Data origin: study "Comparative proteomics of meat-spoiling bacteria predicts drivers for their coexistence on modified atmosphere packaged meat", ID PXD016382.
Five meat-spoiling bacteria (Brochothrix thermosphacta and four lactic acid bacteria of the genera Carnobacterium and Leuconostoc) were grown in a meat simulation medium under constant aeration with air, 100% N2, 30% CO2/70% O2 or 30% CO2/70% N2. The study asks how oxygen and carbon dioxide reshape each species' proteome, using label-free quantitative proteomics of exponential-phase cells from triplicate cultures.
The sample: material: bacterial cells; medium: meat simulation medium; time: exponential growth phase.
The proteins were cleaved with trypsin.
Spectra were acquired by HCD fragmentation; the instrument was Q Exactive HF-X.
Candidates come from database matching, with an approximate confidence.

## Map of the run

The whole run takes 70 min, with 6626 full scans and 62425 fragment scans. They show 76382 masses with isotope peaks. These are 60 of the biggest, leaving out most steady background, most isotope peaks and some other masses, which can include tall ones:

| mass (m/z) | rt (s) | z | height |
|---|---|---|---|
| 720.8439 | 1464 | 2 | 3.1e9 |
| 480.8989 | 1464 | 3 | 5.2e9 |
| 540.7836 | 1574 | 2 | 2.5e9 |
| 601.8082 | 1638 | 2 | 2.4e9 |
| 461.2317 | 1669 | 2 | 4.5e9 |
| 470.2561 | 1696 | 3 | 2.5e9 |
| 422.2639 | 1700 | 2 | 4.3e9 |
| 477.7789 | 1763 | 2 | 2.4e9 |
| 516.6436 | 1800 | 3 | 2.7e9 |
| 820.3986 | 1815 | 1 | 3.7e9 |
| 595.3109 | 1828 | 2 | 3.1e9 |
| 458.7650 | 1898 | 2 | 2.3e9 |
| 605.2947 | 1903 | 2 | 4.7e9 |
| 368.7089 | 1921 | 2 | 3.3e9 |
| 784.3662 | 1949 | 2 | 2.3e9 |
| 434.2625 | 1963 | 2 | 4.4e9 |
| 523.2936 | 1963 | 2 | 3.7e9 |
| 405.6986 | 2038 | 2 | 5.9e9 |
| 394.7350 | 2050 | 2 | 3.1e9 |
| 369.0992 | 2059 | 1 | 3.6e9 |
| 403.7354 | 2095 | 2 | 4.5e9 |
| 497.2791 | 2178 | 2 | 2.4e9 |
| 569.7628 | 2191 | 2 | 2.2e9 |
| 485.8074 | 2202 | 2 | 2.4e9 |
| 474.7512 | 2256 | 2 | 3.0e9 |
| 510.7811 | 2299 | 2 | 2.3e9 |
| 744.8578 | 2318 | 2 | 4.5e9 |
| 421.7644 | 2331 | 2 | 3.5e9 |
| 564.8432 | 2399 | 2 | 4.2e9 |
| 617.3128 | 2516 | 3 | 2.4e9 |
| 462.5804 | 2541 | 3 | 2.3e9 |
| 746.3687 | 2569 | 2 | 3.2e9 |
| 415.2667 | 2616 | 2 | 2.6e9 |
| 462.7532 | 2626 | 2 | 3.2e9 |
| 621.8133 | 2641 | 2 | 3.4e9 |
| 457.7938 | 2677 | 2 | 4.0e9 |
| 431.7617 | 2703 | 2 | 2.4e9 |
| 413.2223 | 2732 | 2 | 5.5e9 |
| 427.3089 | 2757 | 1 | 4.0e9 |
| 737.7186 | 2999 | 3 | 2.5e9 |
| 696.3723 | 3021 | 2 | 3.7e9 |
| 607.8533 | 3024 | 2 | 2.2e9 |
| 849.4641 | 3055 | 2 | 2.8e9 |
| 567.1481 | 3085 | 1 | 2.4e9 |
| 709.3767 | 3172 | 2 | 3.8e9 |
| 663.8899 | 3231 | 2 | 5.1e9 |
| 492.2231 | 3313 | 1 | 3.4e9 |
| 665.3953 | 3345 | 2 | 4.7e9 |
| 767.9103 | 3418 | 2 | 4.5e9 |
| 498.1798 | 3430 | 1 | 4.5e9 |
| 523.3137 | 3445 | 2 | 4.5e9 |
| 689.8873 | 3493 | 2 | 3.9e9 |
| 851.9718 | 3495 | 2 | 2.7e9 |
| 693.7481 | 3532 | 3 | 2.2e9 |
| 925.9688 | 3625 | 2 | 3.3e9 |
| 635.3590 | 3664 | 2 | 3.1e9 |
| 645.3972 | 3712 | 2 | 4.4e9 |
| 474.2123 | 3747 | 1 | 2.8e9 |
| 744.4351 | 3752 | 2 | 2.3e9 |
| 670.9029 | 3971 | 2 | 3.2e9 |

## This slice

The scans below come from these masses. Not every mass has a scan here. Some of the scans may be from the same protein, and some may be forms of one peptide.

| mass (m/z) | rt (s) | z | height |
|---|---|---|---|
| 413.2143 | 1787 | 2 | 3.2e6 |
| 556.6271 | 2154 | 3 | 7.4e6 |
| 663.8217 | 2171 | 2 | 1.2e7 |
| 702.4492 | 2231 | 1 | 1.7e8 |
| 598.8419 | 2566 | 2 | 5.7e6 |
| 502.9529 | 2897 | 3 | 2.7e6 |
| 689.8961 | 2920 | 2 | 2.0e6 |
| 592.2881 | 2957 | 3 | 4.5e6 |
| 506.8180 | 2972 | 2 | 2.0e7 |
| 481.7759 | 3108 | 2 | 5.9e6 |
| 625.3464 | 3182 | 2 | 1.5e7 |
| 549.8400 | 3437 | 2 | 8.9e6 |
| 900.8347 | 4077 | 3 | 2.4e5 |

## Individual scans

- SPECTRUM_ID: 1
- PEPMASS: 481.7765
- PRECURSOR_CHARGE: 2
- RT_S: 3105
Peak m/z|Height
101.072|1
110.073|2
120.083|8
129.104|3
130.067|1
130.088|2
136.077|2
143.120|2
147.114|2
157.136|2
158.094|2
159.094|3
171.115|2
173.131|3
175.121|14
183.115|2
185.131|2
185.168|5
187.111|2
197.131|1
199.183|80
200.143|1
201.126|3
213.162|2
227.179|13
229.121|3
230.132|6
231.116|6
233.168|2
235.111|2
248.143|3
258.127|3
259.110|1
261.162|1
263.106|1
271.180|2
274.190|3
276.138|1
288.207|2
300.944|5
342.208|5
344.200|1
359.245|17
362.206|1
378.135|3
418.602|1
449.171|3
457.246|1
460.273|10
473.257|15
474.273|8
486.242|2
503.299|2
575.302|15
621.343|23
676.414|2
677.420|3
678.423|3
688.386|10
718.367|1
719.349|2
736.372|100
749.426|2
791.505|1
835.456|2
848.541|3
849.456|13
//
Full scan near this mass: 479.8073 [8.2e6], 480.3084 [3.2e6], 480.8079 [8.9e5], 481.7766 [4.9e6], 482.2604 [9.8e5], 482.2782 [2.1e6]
ID: LIDFDAIR
Conf.: 99%
Alternatives: none in contention
Protein: Serine/threonine-protein kinase (RAK27_17050, A0AAW9K840)
Fragment assignments:
  120.08 immonium F
  157.14 AI-CO internal
  158.09 y1-NH3+
  175.12 y1+
  185.13 AI internal
  199.18 a2+
  201.13 ID-CO internal
  227.18 b2+
  229.12 ID internal
  235.11 DF-CO internal
  263.11 DF internal
  271.18 y2-NH3+
  288.21 y2+
  342.21 b3+
  359.25 y3+
  378.14 DFD internal
  449.17 DFDA internal
  457.25 y4-NH3+
  473.26 precursor-NH3++
  474.27 y4+
  621.34 y5+
  718.37 y6-H2O+
  719.35 y6-NH3+
  736.37 y6+
  849.46 y7+

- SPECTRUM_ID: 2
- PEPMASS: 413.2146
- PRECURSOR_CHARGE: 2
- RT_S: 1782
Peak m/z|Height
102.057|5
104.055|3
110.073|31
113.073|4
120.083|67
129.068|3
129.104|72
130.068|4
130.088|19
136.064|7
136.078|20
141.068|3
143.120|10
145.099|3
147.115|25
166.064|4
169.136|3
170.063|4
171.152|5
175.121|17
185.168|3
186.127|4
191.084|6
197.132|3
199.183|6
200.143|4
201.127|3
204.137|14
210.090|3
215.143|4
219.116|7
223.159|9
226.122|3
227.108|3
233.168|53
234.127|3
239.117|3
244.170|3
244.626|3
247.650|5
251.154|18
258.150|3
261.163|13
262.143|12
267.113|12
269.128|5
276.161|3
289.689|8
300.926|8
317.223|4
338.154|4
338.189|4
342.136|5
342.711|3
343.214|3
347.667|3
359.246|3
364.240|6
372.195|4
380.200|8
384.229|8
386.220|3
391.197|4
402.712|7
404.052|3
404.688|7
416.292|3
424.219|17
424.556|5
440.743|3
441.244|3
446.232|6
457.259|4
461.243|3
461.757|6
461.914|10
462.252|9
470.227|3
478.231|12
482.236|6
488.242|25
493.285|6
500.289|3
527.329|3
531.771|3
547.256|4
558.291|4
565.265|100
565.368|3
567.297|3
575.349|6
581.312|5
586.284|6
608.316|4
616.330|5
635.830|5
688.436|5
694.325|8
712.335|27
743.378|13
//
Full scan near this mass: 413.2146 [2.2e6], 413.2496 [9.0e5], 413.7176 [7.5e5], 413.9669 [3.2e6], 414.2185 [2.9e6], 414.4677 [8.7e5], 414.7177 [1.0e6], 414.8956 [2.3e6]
ID: LFSSSER
Conf.: 95%
Alternatives: none in contention
Protein: ABC transporter domain-containing protein (RAK27_01155, A0AAW9JU97)
Fragment assignments:
  102.06 immonium E
  120.08 immonium F
  175.12 y1+
  233.17 a2+
  261.16 b2+
  347.67 y6-H2O++
  391.20 y3+
  478.23 y4+
  547.26 y5-H2O+
  565.27 y5+
  694.33 y6-H2O+
  712.34 y6+

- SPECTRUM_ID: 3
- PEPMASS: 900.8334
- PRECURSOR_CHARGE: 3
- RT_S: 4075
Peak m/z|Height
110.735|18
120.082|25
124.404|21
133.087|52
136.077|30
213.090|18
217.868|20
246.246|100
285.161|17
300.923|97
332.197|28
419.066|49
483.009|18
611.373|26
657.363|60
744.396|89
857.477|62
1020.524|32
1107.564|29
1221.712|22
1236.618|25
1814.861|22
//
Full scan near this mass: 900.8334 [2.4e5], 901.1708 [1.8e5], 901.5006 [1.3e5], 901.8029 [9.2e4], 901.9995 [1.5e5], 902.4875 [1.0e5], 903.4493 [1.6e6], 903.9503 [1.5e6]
ID: LRSPELLILDALEESYISPDLANK isolated at M+1
Conf.: 90%
Alternatives: none in contention
Protein: ABC transporter domain-containing protein (RAK27_01155, A0AAW9JU97)
Fragment assignments:
  136.08 immonium Y
  213.09 PD internal
  332.20 y3+
  611.37 b11++
  657.36 y6+
  744.40 y7+
  857.48 y8+
  1020.52 y9+
  1107.56 y10+
  1221.71 b11+
  1236.62 y11+

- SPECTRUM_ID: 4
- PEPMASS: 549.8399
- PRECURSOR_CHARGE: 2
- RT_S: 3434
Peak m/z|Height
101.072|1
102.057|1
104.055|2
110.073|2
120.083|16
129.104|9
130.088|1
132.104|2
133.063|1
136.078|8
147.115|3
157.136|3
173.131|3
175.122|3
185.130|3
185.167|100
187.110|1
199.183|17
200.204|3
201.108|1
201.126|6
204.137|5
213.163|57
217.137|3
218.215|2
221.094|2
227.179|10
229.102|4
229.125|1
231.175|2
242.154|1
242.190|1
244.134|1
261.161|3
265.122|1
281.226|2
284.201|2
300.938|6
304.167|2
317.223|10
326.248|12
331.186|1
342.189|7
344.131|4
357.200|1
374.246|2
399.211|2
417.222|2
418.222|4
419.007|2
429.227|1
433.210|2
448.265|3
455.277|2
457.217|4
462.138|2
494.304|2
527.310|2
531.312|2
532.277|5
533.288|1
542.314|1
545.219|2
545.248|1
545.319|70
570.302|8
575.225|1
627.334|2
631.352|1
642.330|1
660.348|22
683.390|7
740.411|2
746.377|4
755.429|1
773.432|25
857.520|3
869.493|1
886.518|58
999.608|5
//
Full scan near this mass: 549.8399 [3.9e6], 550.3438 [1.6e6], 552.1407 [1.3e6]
ID: VILLDPMLGK
Conf.: 99%
Alternatives: none in contention
Protein: MBL fold metallo-hydrolase (RAK27_10175, A0AAW9JTX6)
Fragment assignments:
  104.06 immonium M
  129.10 y1-H2O+
  130.09 y1-NH3+
  147.12 y1+
  185.17 a2+
  187.11 y2-NH3+
  199.18 IL-CO internal
  201.11 PM-CO internal
  204.14 y2+
  213.16 b2+
  227.18 IL internal
  229.10 PM internal
  317.22 y3+
  326.25 b3+
  342.19 PML internal
  344.13 DPM internal
  399.21 PMLG internal
  448.27 y4+
  457.22 LDPM internal
  545.32 y5+
  642.33 y6-H2O+
  660.35 y6+
  755.43 y7-H2O+
  773.43 y7+
  869.49 y8-NH3+
  886.52 y8+
  999.61 y9+

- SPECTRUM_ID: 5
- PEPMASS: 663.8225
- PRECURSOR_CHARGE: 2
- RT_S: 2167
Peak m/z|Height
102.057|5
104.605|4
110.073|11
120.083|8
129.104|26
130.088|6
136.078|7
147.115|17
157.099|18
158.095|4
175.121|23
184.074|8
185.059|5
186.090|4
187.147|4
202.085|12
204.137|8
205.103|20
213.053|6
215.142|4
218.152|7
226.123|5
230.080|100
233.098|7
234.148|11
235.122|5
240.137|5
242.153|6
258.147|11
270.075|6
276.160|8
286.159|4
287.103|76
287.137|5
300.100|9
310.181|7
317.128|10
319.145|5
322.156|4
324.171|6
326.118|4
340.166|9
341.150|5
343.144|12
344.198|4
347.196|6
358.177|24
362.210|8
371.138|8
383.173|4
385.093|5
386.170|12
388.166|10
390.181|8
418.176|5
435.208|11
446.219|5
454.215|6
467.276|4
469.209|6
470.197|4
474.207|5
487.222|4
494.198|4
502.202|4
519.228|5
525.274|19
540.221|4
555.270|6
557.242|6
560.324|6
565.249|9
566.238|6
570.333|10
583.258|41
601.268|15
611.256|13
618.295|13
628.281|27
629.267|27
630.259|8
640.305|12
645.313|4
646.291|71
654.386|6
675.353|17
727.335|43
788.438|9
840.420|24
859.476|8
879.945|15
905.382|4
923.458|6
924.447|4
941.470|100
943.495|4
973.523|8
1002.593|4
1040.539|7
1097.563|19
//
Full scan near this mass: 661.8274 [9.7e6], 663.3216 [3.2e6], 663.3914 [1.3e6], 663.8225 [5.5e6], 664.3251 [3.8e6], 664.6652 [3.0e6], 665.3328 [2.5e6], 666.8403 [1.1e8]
ID: NDGVTLSDYQSK
Conf.: 99%
Alternatives: none in contention
Protein: Putative piscicolin 126 immunity protein PisI (pisI, Q93QD2)
Fragment assignments:
  129.10 y1-H2O+
  130.09 y1-NH3+
  136.08 immonium Y
  147.12 y1+
  157.10 GV internal
  187.15 TL-CO internal
  202.09 a2+
  213.05 b2-NH3+
  215.14 TL internal
  230.08 b2+
  234.15 y2+
  240.14 GVT-H2O internal
  258.15 GVT internal
  270.08 b3-NH3+
  287.10 b3+
  344.20 y3-H2O+
  358.18 a4+
  362.21 y3+
  386.17 b4+
  469.21 b5-H2O+
  470.20 b5-NH3+
  487.22 b5+
  494.20 SDYQ internal
  525.27 y4+
  640.31 y5+
  727.34 y6+
  840.42 y7+
  923.46 y8-H2O+
  924.45 y8-NH3+
  941.47 y8+
  1040.54 y9+
  1097.56 y10+

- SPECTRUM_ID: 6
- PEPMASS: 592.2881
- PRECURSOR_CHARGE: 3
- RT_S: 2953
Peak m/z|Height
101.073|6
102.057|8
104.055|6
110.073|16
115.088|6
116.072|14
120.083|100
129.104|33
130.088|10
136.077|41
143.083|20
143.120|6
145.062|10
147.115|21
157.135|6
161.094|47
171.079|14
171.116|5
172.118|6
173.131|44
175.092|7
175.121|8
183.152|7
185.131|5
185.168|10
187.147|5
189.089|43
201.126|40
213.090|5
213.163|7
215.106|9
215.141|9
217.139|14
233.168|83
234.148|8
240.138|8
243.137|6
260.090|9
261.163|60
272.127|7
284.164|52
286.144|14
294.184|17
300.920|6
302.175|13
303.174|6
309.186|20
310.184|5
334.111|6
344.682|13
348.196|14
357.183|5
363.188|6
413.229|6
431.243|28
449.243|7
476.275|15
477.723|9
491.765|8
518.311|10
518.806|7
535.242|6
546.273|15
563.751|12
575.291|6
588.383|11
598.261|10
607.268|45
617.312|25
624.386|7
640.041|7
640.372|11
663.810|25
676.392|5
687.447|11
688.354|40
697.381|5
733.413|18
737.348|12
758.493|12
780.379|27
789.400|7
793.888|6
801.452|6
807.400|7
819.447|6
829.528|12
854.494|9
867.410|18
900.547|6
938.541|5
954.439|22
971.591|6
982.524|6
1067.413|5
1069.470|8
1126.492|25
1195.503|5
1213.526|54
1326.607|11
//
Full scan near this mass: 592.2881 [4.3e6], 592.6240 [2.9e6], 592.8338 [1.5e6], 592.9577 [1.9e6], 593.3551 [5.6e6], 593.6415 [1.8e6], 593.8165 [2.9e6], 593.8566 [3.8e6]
ID: TSLFLSGDSSYADHFK
Conf.: 99%
Alternatives: none in contention
Protein: MBL fold metallo-hydrolase (RAK27_10175, A0AAW9JTX6)
Fragment assignments:
  110.07 immonium H
  120.08 immonium F
  129.10 y1-H2O+
  130.09 y1-NH3+
  136.08 immonium Y
  145.06 SG internal
  147.12 y1+
  161.09 a2+
  171.08 b2-H2O+
  173.13 SL-CO internal
  189.09 b2+
  201.13 SL internal
  233.17 LF-CO internal
  260.09 SGD internal
  261.16 LF internal
  284.16 b3-H2O+
  294.18 y2+
  302.18 b3+
  348.20 SLF internal
  431.24 y3+
  449.24 b4+
  477.72 y8++
  535.24 y9++
  546.27 y4+
  563.75 y10++
  598.26 y11-H2O++
  607.27 y11++
  617.31 y5+
  663.81 y12++
  737.35 y13++
  780.38 y6+
  793.89 y14++
  867.41 y7+
  954.44 y8+
  1069.47 y9+
  1126.49 y10+
  1195.50 y11-H2O+
  1213.53 y11+
  1326.61 y12+

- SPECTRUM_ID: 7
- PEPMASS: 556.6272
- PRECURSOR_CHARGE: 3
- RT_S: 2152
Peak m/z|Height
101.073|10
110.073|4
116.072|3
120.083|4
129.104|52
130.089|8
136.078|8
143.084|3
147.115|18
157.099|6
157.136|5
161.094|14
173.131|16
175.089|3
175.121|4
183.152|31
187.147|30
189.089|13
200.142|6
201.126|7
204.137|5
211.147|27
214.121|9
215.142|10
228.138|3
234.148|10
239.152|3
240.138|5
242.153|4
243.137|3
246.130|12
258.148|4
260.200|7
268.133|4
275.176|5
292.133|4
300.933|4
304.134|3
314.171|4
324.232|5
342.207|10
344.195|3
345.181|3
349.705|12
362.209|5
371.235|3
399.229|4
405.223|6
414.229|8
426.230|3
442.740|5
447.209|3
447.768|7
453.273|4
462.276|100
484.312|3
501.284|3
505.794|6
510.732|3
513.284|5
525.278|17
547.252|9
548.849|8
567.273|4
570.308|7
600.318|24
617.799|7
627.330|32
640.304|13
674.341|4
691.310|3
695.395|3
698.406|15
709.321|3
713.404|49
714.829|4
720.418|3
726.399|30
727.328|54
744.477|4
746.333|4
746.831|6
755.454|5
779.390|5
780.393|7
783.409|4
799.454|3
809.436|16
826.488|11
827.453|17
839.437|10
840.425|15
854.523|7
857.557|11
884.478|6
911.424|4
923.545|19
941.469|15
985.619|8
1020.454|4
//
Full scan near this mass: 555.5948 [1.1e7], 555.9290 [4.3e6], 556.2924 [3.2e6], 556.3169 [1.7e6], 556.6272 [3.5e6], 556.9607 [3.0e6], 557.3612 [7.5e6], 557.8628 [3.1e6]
ID: AIRNDGVTLSDYQSK isolated at M+1
Conf.: 99%
Alternatives: none in contention
Protein: Putative piscicolin 126 immunity protein PisI (pisI, Q93QD2)
Fragment assignments:
  101.07 immonium Q
  129.10 y1-H2O+
  130.09 y1-NH3+
  136.08 immonium Y
  147.12 y1+
  157.14 a2+
  234.15 y2+
  240.14 GVT-H2O internal
  258.15 GVT internal
  314.17 b6++
  344.20 y3-H2O+
  345.18 y3-NH3+
  362.21 y3+
  371.24 GVTL internal
  405.22 b8-H2O++
  414.23 b8++
  525.28 y4+
  570.31 b5+
  627.33 b6+
  640.30 y5+
  698.41 a7+
  709.32 y6-H2O+
  726.40 b7+
  799.45 a8+
  809.44 b8-H2O+
  827.45 b8+
  840.43 y7+
  941.47 y8+

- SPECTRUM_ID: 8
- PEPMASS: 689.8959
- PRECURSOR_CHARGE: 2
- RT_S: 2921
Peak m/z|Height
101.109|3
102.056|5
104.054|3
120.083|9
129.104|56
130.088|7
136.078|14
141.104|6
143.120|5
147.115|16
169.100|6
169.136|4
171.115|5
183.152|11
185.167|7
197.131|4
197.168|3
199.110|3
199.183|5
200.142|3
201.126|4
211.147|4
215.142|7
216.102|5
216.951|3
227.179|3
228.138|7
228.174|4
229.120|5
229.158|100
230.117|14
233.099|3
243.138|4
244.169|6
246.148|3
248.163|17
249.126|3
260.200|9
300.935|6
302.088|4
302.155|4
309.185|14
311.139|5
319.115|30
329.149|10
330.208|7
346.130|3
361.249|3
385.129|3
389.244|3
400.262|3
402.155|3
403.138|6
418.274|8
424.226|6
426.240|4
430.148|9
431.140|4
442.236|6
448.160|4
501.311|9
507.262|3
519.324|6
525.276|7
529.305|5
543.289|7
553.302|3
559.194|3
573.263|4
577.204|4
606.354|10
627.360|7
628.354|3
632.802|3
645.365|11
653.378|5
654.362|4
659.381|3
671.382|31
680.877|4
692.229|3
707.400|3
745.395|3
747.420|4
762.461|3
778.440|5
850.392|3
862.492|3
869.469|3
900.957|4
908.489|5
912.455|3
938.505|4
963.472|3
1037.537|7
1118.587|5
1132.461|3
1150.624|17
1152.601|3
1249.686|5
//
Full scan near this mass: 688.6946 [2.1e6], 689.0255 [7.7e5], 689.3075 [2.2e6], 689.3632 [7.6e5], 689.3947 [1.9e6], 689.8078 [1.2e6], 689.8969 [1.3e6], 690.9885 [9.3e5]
ID: KVLENYLEELK isolated at M+1
Conf.: 90%
Alternatives: none in contention
Protein: Putative piscicolin 126 immunity protein PisI (pisI, Q93QD2)
Fragment assignments:
  101.11 a1+
  102.06 immonium E
  129.10 y1-H2O+
  130.09 y1-NH3+
  136.08 immonium Y
  147.12 y1+
  211.15 b2-NH3+
  228.17 b2+
  260.20 y2+
  389.24 y3+
  680.88 precursor-NH3++
  747.42 b6+
  908.49 y7+
  1037.54 y8+
  1118.59 b9+
  1150.62 y9+
  1249.69 y10+

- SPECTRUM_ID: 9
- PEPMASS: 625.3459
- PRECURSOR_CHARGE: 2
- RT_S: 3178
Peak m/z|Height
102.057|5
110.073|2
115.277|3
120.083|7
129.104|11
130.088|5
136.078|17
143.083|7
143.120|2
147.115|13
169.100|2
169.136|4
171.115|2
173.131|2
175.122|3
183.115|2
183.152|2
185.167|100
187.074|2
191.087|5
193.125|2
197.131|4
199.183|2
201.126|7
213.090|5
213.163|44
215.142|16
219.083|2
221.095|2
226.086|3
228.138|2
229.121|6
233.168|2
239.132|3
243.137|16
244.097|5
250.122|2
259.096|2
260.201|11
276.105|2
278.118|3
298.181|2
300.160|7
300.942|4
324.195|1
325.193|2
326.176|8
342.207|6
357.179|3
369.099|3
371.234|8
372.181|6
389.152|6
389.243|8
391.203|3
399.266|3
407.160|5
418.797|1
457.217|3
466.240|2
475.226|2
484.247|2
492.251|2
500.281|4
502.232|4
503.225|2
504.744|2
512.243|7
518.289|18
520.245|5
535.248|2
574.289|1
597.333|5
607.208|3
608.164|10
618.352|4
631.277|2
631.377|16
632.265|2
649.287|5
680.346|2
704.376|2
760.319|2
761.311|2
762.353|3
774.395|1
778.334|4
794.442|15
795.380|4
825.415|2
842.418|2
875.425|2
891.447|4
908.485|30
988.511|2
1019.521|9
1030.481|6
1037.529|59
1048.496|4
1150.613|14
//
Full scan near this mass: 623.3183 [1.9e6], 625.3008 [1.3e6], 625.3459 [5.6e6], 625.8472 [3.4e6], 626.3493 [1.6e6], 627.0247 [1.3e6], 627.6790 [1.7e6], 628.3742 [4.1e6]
ID: VLENYLEELK
Conf.: 99%
Alternatives: none in contention
Protein: Putative piscicolin 126 immunity protein PisI (pisI, Q93QD2)
Fragment assignments:
  102.06 immonium E
  129.10 y1-H2O+
  130.09 y1-NH3+
  136.08 immonium Y
  147.12 y1+
  185.17 a2+
  213.16 b2+
  215.14 LE-CO internal
  226.09 EN-H2O internal
  243.14 LE internal
  244.10 EN internal
  250.12 NY-CO internal
  259.10 EE internal
  260.20 y2+
  278.12 NY internal
  324.20 b3-H2O+
  342.21 b3+
  357.18 LEN internal
  371.23 y3-H2O+
  372.18 LEE internal
  389.15 ENY-H2O internal
  389.24 y3+
  391.20 NYL internal
  407.16 ENY internal
  500.28 y4-H2O+
  518.29 y4+
  520.25 LENY internal
  535.25 YLEE internal
  631.38 y5+
  794.44 y6+
  908.49 y7+
  1019.52 y8-H2O+
  1037.53 y8+
  1150.61 y9+

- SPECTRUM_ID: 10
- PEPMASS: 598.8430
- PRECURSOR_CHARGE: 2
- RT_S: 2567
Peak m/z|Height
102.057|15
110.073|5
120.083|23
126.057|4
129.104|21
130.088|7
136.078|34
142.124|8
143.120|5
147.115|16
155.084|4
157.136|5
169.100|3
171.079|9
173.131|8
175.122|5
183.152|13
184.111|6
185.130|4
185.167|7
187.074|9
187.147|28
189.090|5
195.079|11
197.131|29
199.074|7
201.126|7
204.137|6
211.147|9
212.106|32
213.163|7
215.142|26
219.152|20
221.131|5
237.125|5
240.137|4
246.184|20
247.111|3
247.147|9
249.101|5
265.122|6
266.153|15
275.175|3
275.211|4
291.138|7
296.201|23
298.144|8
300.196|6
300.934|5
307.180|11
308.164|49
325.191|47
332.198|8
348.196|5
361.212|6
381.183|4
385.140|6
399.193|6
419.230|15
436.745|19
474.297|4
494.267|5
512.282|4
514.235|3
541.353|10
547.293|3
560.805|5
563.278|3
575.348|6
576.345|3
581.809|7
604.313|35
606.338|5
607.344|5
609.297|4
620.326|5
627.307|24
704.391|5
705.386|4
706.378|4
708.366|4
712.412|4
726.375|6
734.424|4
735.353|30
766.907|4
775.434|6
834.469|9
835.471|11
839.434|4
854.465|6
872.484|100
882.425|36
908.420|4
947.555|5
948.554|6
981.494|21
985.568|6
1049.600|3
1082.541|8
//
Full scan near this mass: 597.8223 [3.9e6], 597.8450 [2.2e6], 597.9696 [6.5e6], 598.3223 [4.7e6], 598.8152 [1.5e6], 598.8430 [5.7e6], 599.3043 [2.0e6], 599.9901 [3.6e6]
ID: NPLPAETIDVK
Conf.: 90%
Alternatives: none in contention
Protein: MBL fold metallo-hydrolase (RAK27_10175, A0AAW9JTX6)
Fragment assignments:
  102.06 immonium E
  129.10 y1-H2O+
  130.09 y1-NH3+
  147.12 y1+
  184.11 a2+
  195.08 b2-NH3+
  212.11 b2+
  246.18 y2+
  298.14 PAE internal
  307.18 b3-H2O+
  308.16 b3-NH3+
  325.19 b3+
  361.21 y3+
  399.19 PAET internal
  436.75 y8++
  474.30 y4+
  512.28 PAETI internal
  575.35 y5+
  604.31 b6-H2O+
  627.31 PAETID internal
  704.39 y6+
  775.43 y7+
  854.47 y8-H2O+
  872.48 y8+
  985.57 y9+
Probable co-eluting peptide: LTVFMGQSGAGK/2 at m/z 598.32, with y2+ 204.14, b2+ 215.14, y3+ 275.18, y4+ 332.20, y5+ 419.23, y6+ 547.29, y8+ 735.35, y9+ 882.43, y10+ 981.49, y11+ 1082.54

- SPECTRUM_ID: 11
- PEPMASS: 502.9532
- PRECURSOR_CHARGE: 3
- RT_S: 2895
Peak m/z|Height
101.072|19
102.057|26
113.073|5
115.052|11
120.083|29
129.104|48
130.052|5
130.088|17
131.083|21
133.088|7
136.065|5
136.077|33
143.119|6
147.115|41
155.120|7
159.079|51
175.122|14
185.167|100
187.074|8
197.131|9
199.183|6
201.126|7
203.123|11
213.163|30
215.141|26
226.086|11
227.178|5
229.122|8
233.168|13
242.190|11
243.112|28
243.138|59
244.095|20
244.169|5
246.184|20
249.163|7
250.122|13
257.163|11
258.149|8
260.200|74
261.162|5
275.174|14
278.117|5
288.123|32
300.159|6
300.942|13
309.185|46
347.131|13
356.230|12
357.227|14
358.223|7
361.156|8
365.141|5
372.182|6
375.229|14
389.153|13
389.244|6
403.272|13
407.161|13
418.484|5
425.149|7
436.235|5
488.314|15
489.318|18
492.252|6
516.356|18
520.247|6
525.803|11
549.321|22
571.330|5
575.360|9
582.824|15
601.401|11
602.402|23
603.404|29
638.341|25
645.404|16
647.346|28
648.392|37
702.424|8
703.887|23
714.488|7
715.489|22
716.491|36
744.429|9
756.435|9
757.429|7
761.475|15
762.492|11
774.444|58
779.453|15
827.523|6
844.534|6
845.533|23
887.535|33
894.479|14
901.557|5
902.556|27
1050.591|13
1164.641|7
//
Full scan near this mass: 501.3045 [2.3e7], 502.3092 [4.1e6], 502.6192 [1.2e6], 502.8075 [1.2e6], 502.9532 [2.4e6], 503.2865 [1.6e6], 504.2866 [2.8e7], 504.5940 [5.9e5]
ID: VLENYLEELKQK isolated at M+1
Conf.: 99%
Alternatives: none in contention
Protein: Putative piscicolin 126 immunity protein PisI (pisI, Q93QD2)
Fragment assignments:
  101.07 immonium Q
  102.06 immonium E
  129.10 y1-H2O+
  130.09 y1-NH3+
  136.08 immonium Y
  147.12 y1+
  185.17 a2+
  213.16 b2+
  257.16 y2-H2O+
  258.15 y2-NH3+
  275.17 y2+
  372.18 LEE internal
  389.15 ENY-H2O internal
  403.27 y3+
  407.16 ENY internal
  516.36 y4+
  520.25 LENY internal
  525.80 y8++
  582.82 y9++
  638.34 y10-H2O++
  645.40 y5+
  647.35 y10++
  703.89 y11++
  756.44 y6-H2O+
  774.44 y6+
  887.54 y7+
  1050.59 y8+
  1164.64 y9+

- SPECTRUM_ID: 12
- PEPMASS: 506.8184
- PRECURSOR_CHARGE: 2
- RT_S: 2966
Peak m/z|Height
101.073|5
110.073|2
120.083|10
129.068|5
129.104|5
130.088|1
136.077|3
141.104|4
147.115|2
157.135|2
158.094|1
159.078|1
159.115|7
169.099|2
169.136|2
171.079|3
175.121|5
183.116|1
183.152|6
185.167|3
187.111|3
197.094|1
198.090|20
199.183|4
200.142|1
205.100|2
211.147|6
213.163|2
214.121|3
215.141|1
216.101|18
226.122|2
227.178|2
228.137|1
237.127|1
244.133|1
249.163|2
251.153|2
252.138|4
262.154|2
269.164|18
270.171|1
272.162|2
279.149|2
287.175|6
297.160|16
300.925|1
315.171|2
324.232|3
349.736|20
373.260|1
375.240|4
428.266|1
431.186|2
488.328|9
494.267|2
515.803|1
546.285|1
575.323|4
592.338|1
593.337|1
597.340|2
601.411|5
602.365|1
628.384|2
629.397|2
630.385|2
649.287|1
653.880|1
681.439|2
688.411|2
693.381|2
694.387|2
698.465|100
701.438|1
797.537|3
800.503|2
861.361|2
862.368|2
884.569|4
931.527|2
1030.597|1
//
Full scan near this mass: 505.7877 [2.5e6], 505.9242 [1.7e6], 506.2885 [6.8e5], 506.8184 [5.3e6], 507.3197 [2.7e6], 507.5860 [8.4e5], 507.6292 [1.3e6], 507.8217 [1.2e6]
ID: GASVPLILSR
Conf.: 99%
Alternatives: none in contention
Protein: Putative piscicolin 126 immunity protein PisI (pisI, Q93QD2)
Fragment assignments:
  101.07 a2+
  129.07 b2+
  158.09 y1-NH3+
  159.08 AS internal
  159.12 SV-CO internal
  169.10 SV-H2O internal
  175.12 y1+
  183.15 PL-CO internal
  187.11 SV internal
  198.09 b3-H2O+
  199.18 LI-CO internal
  211.15 PL internal
  216.10 b3+
  227.18 LI internal
  262.15 y2+
  287.18 a4+
  297.16 b4-H2O+
  315.17 b4+
  324.23 PLI internal
  349.74 y6++
  375.24 y3+
  488.33 y4+
  601.41 y5+
  681.44 y6-NH3+
  698.47 y6+
  797.54 y7+
  884.57 y8+
Probable co-eluting peptide: VNLYVDKISDVVR/3 at m/z 507.30, with b2+ 214.12, y3+ 373.26, y5+ 575.32, y6+ 688.41, y8+ 931.53, y9+ 1030.60

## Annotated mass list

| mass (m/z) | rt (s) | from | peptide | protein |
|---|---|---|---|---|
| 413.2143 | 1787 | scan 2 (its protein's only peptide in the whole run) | LFSSSER | ABC transporter domain-containing protein (A0AAW9JU97) (rests on one peptide) |
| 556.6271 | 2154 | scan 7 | AIRNDGVTLSDYQSK isolated at M+1 | pisI |
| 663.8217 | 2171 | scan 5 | NDGVTLSDYQSK | pisI |
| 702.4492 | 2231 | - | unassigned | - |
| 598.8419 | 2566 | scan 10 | NPLPAETIDVK | MBL fold metallo-hydrolase (A0AAW9JTX6) |
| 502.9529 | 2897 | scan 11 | VLENYLEELKQK isolated at M+1 | pisI |
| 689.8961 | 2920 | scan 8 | KVLENYLEELK isolated at M+1 | pisI |
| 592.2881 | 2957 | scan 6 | TSLFLSGDSSYADHFK | MBL fold metallo-hydrolase (A0AAW9JTX6) |
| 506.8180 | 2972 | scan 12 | GASVPLILSR | pisI |
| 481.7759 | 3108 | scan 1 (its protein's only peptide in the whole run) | LIDFDAIR | Serine/threonine-protein kinase (A0AAW9K840) (rests on one peptide) |
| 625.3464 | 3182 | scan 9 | VLENYLEELK | pisI |
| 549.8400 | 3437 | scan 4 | VILLDPMLGK | MBL fold metallo-hydrolase (A0AAW9JTX6) |
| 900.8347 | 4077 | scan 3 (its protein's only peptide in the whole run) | LRSPELLILDALEESYISPDLANK isolated at M+1 | ABC transporter domain-containing protein (A0AAW9JU97) (rests on one peptide) |

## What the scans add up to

- Scans 2 and 3: 2 peptides of ABC transporter domain-containing protein (RAK27_01155, A0AAW9JU97). These scans cover residues 40-46 and 79-102 of its 182 residues.
- Scans 4, 6 and 10: 3 peptides of MBL fold metallo-hydrolase (RAK27_10175, A0AAW9JTX6). These scans cover residues 30-40, 65-74 and 195-210 of its 313 residues.
- Scans 5, 7, 8, 9, 11 and 12: 6 peptides of Putative piscicolin 126 immunity protein PisI (pisI, Q93QD2). These scans cover residues 39-61 and 69-83 of its 98 residues.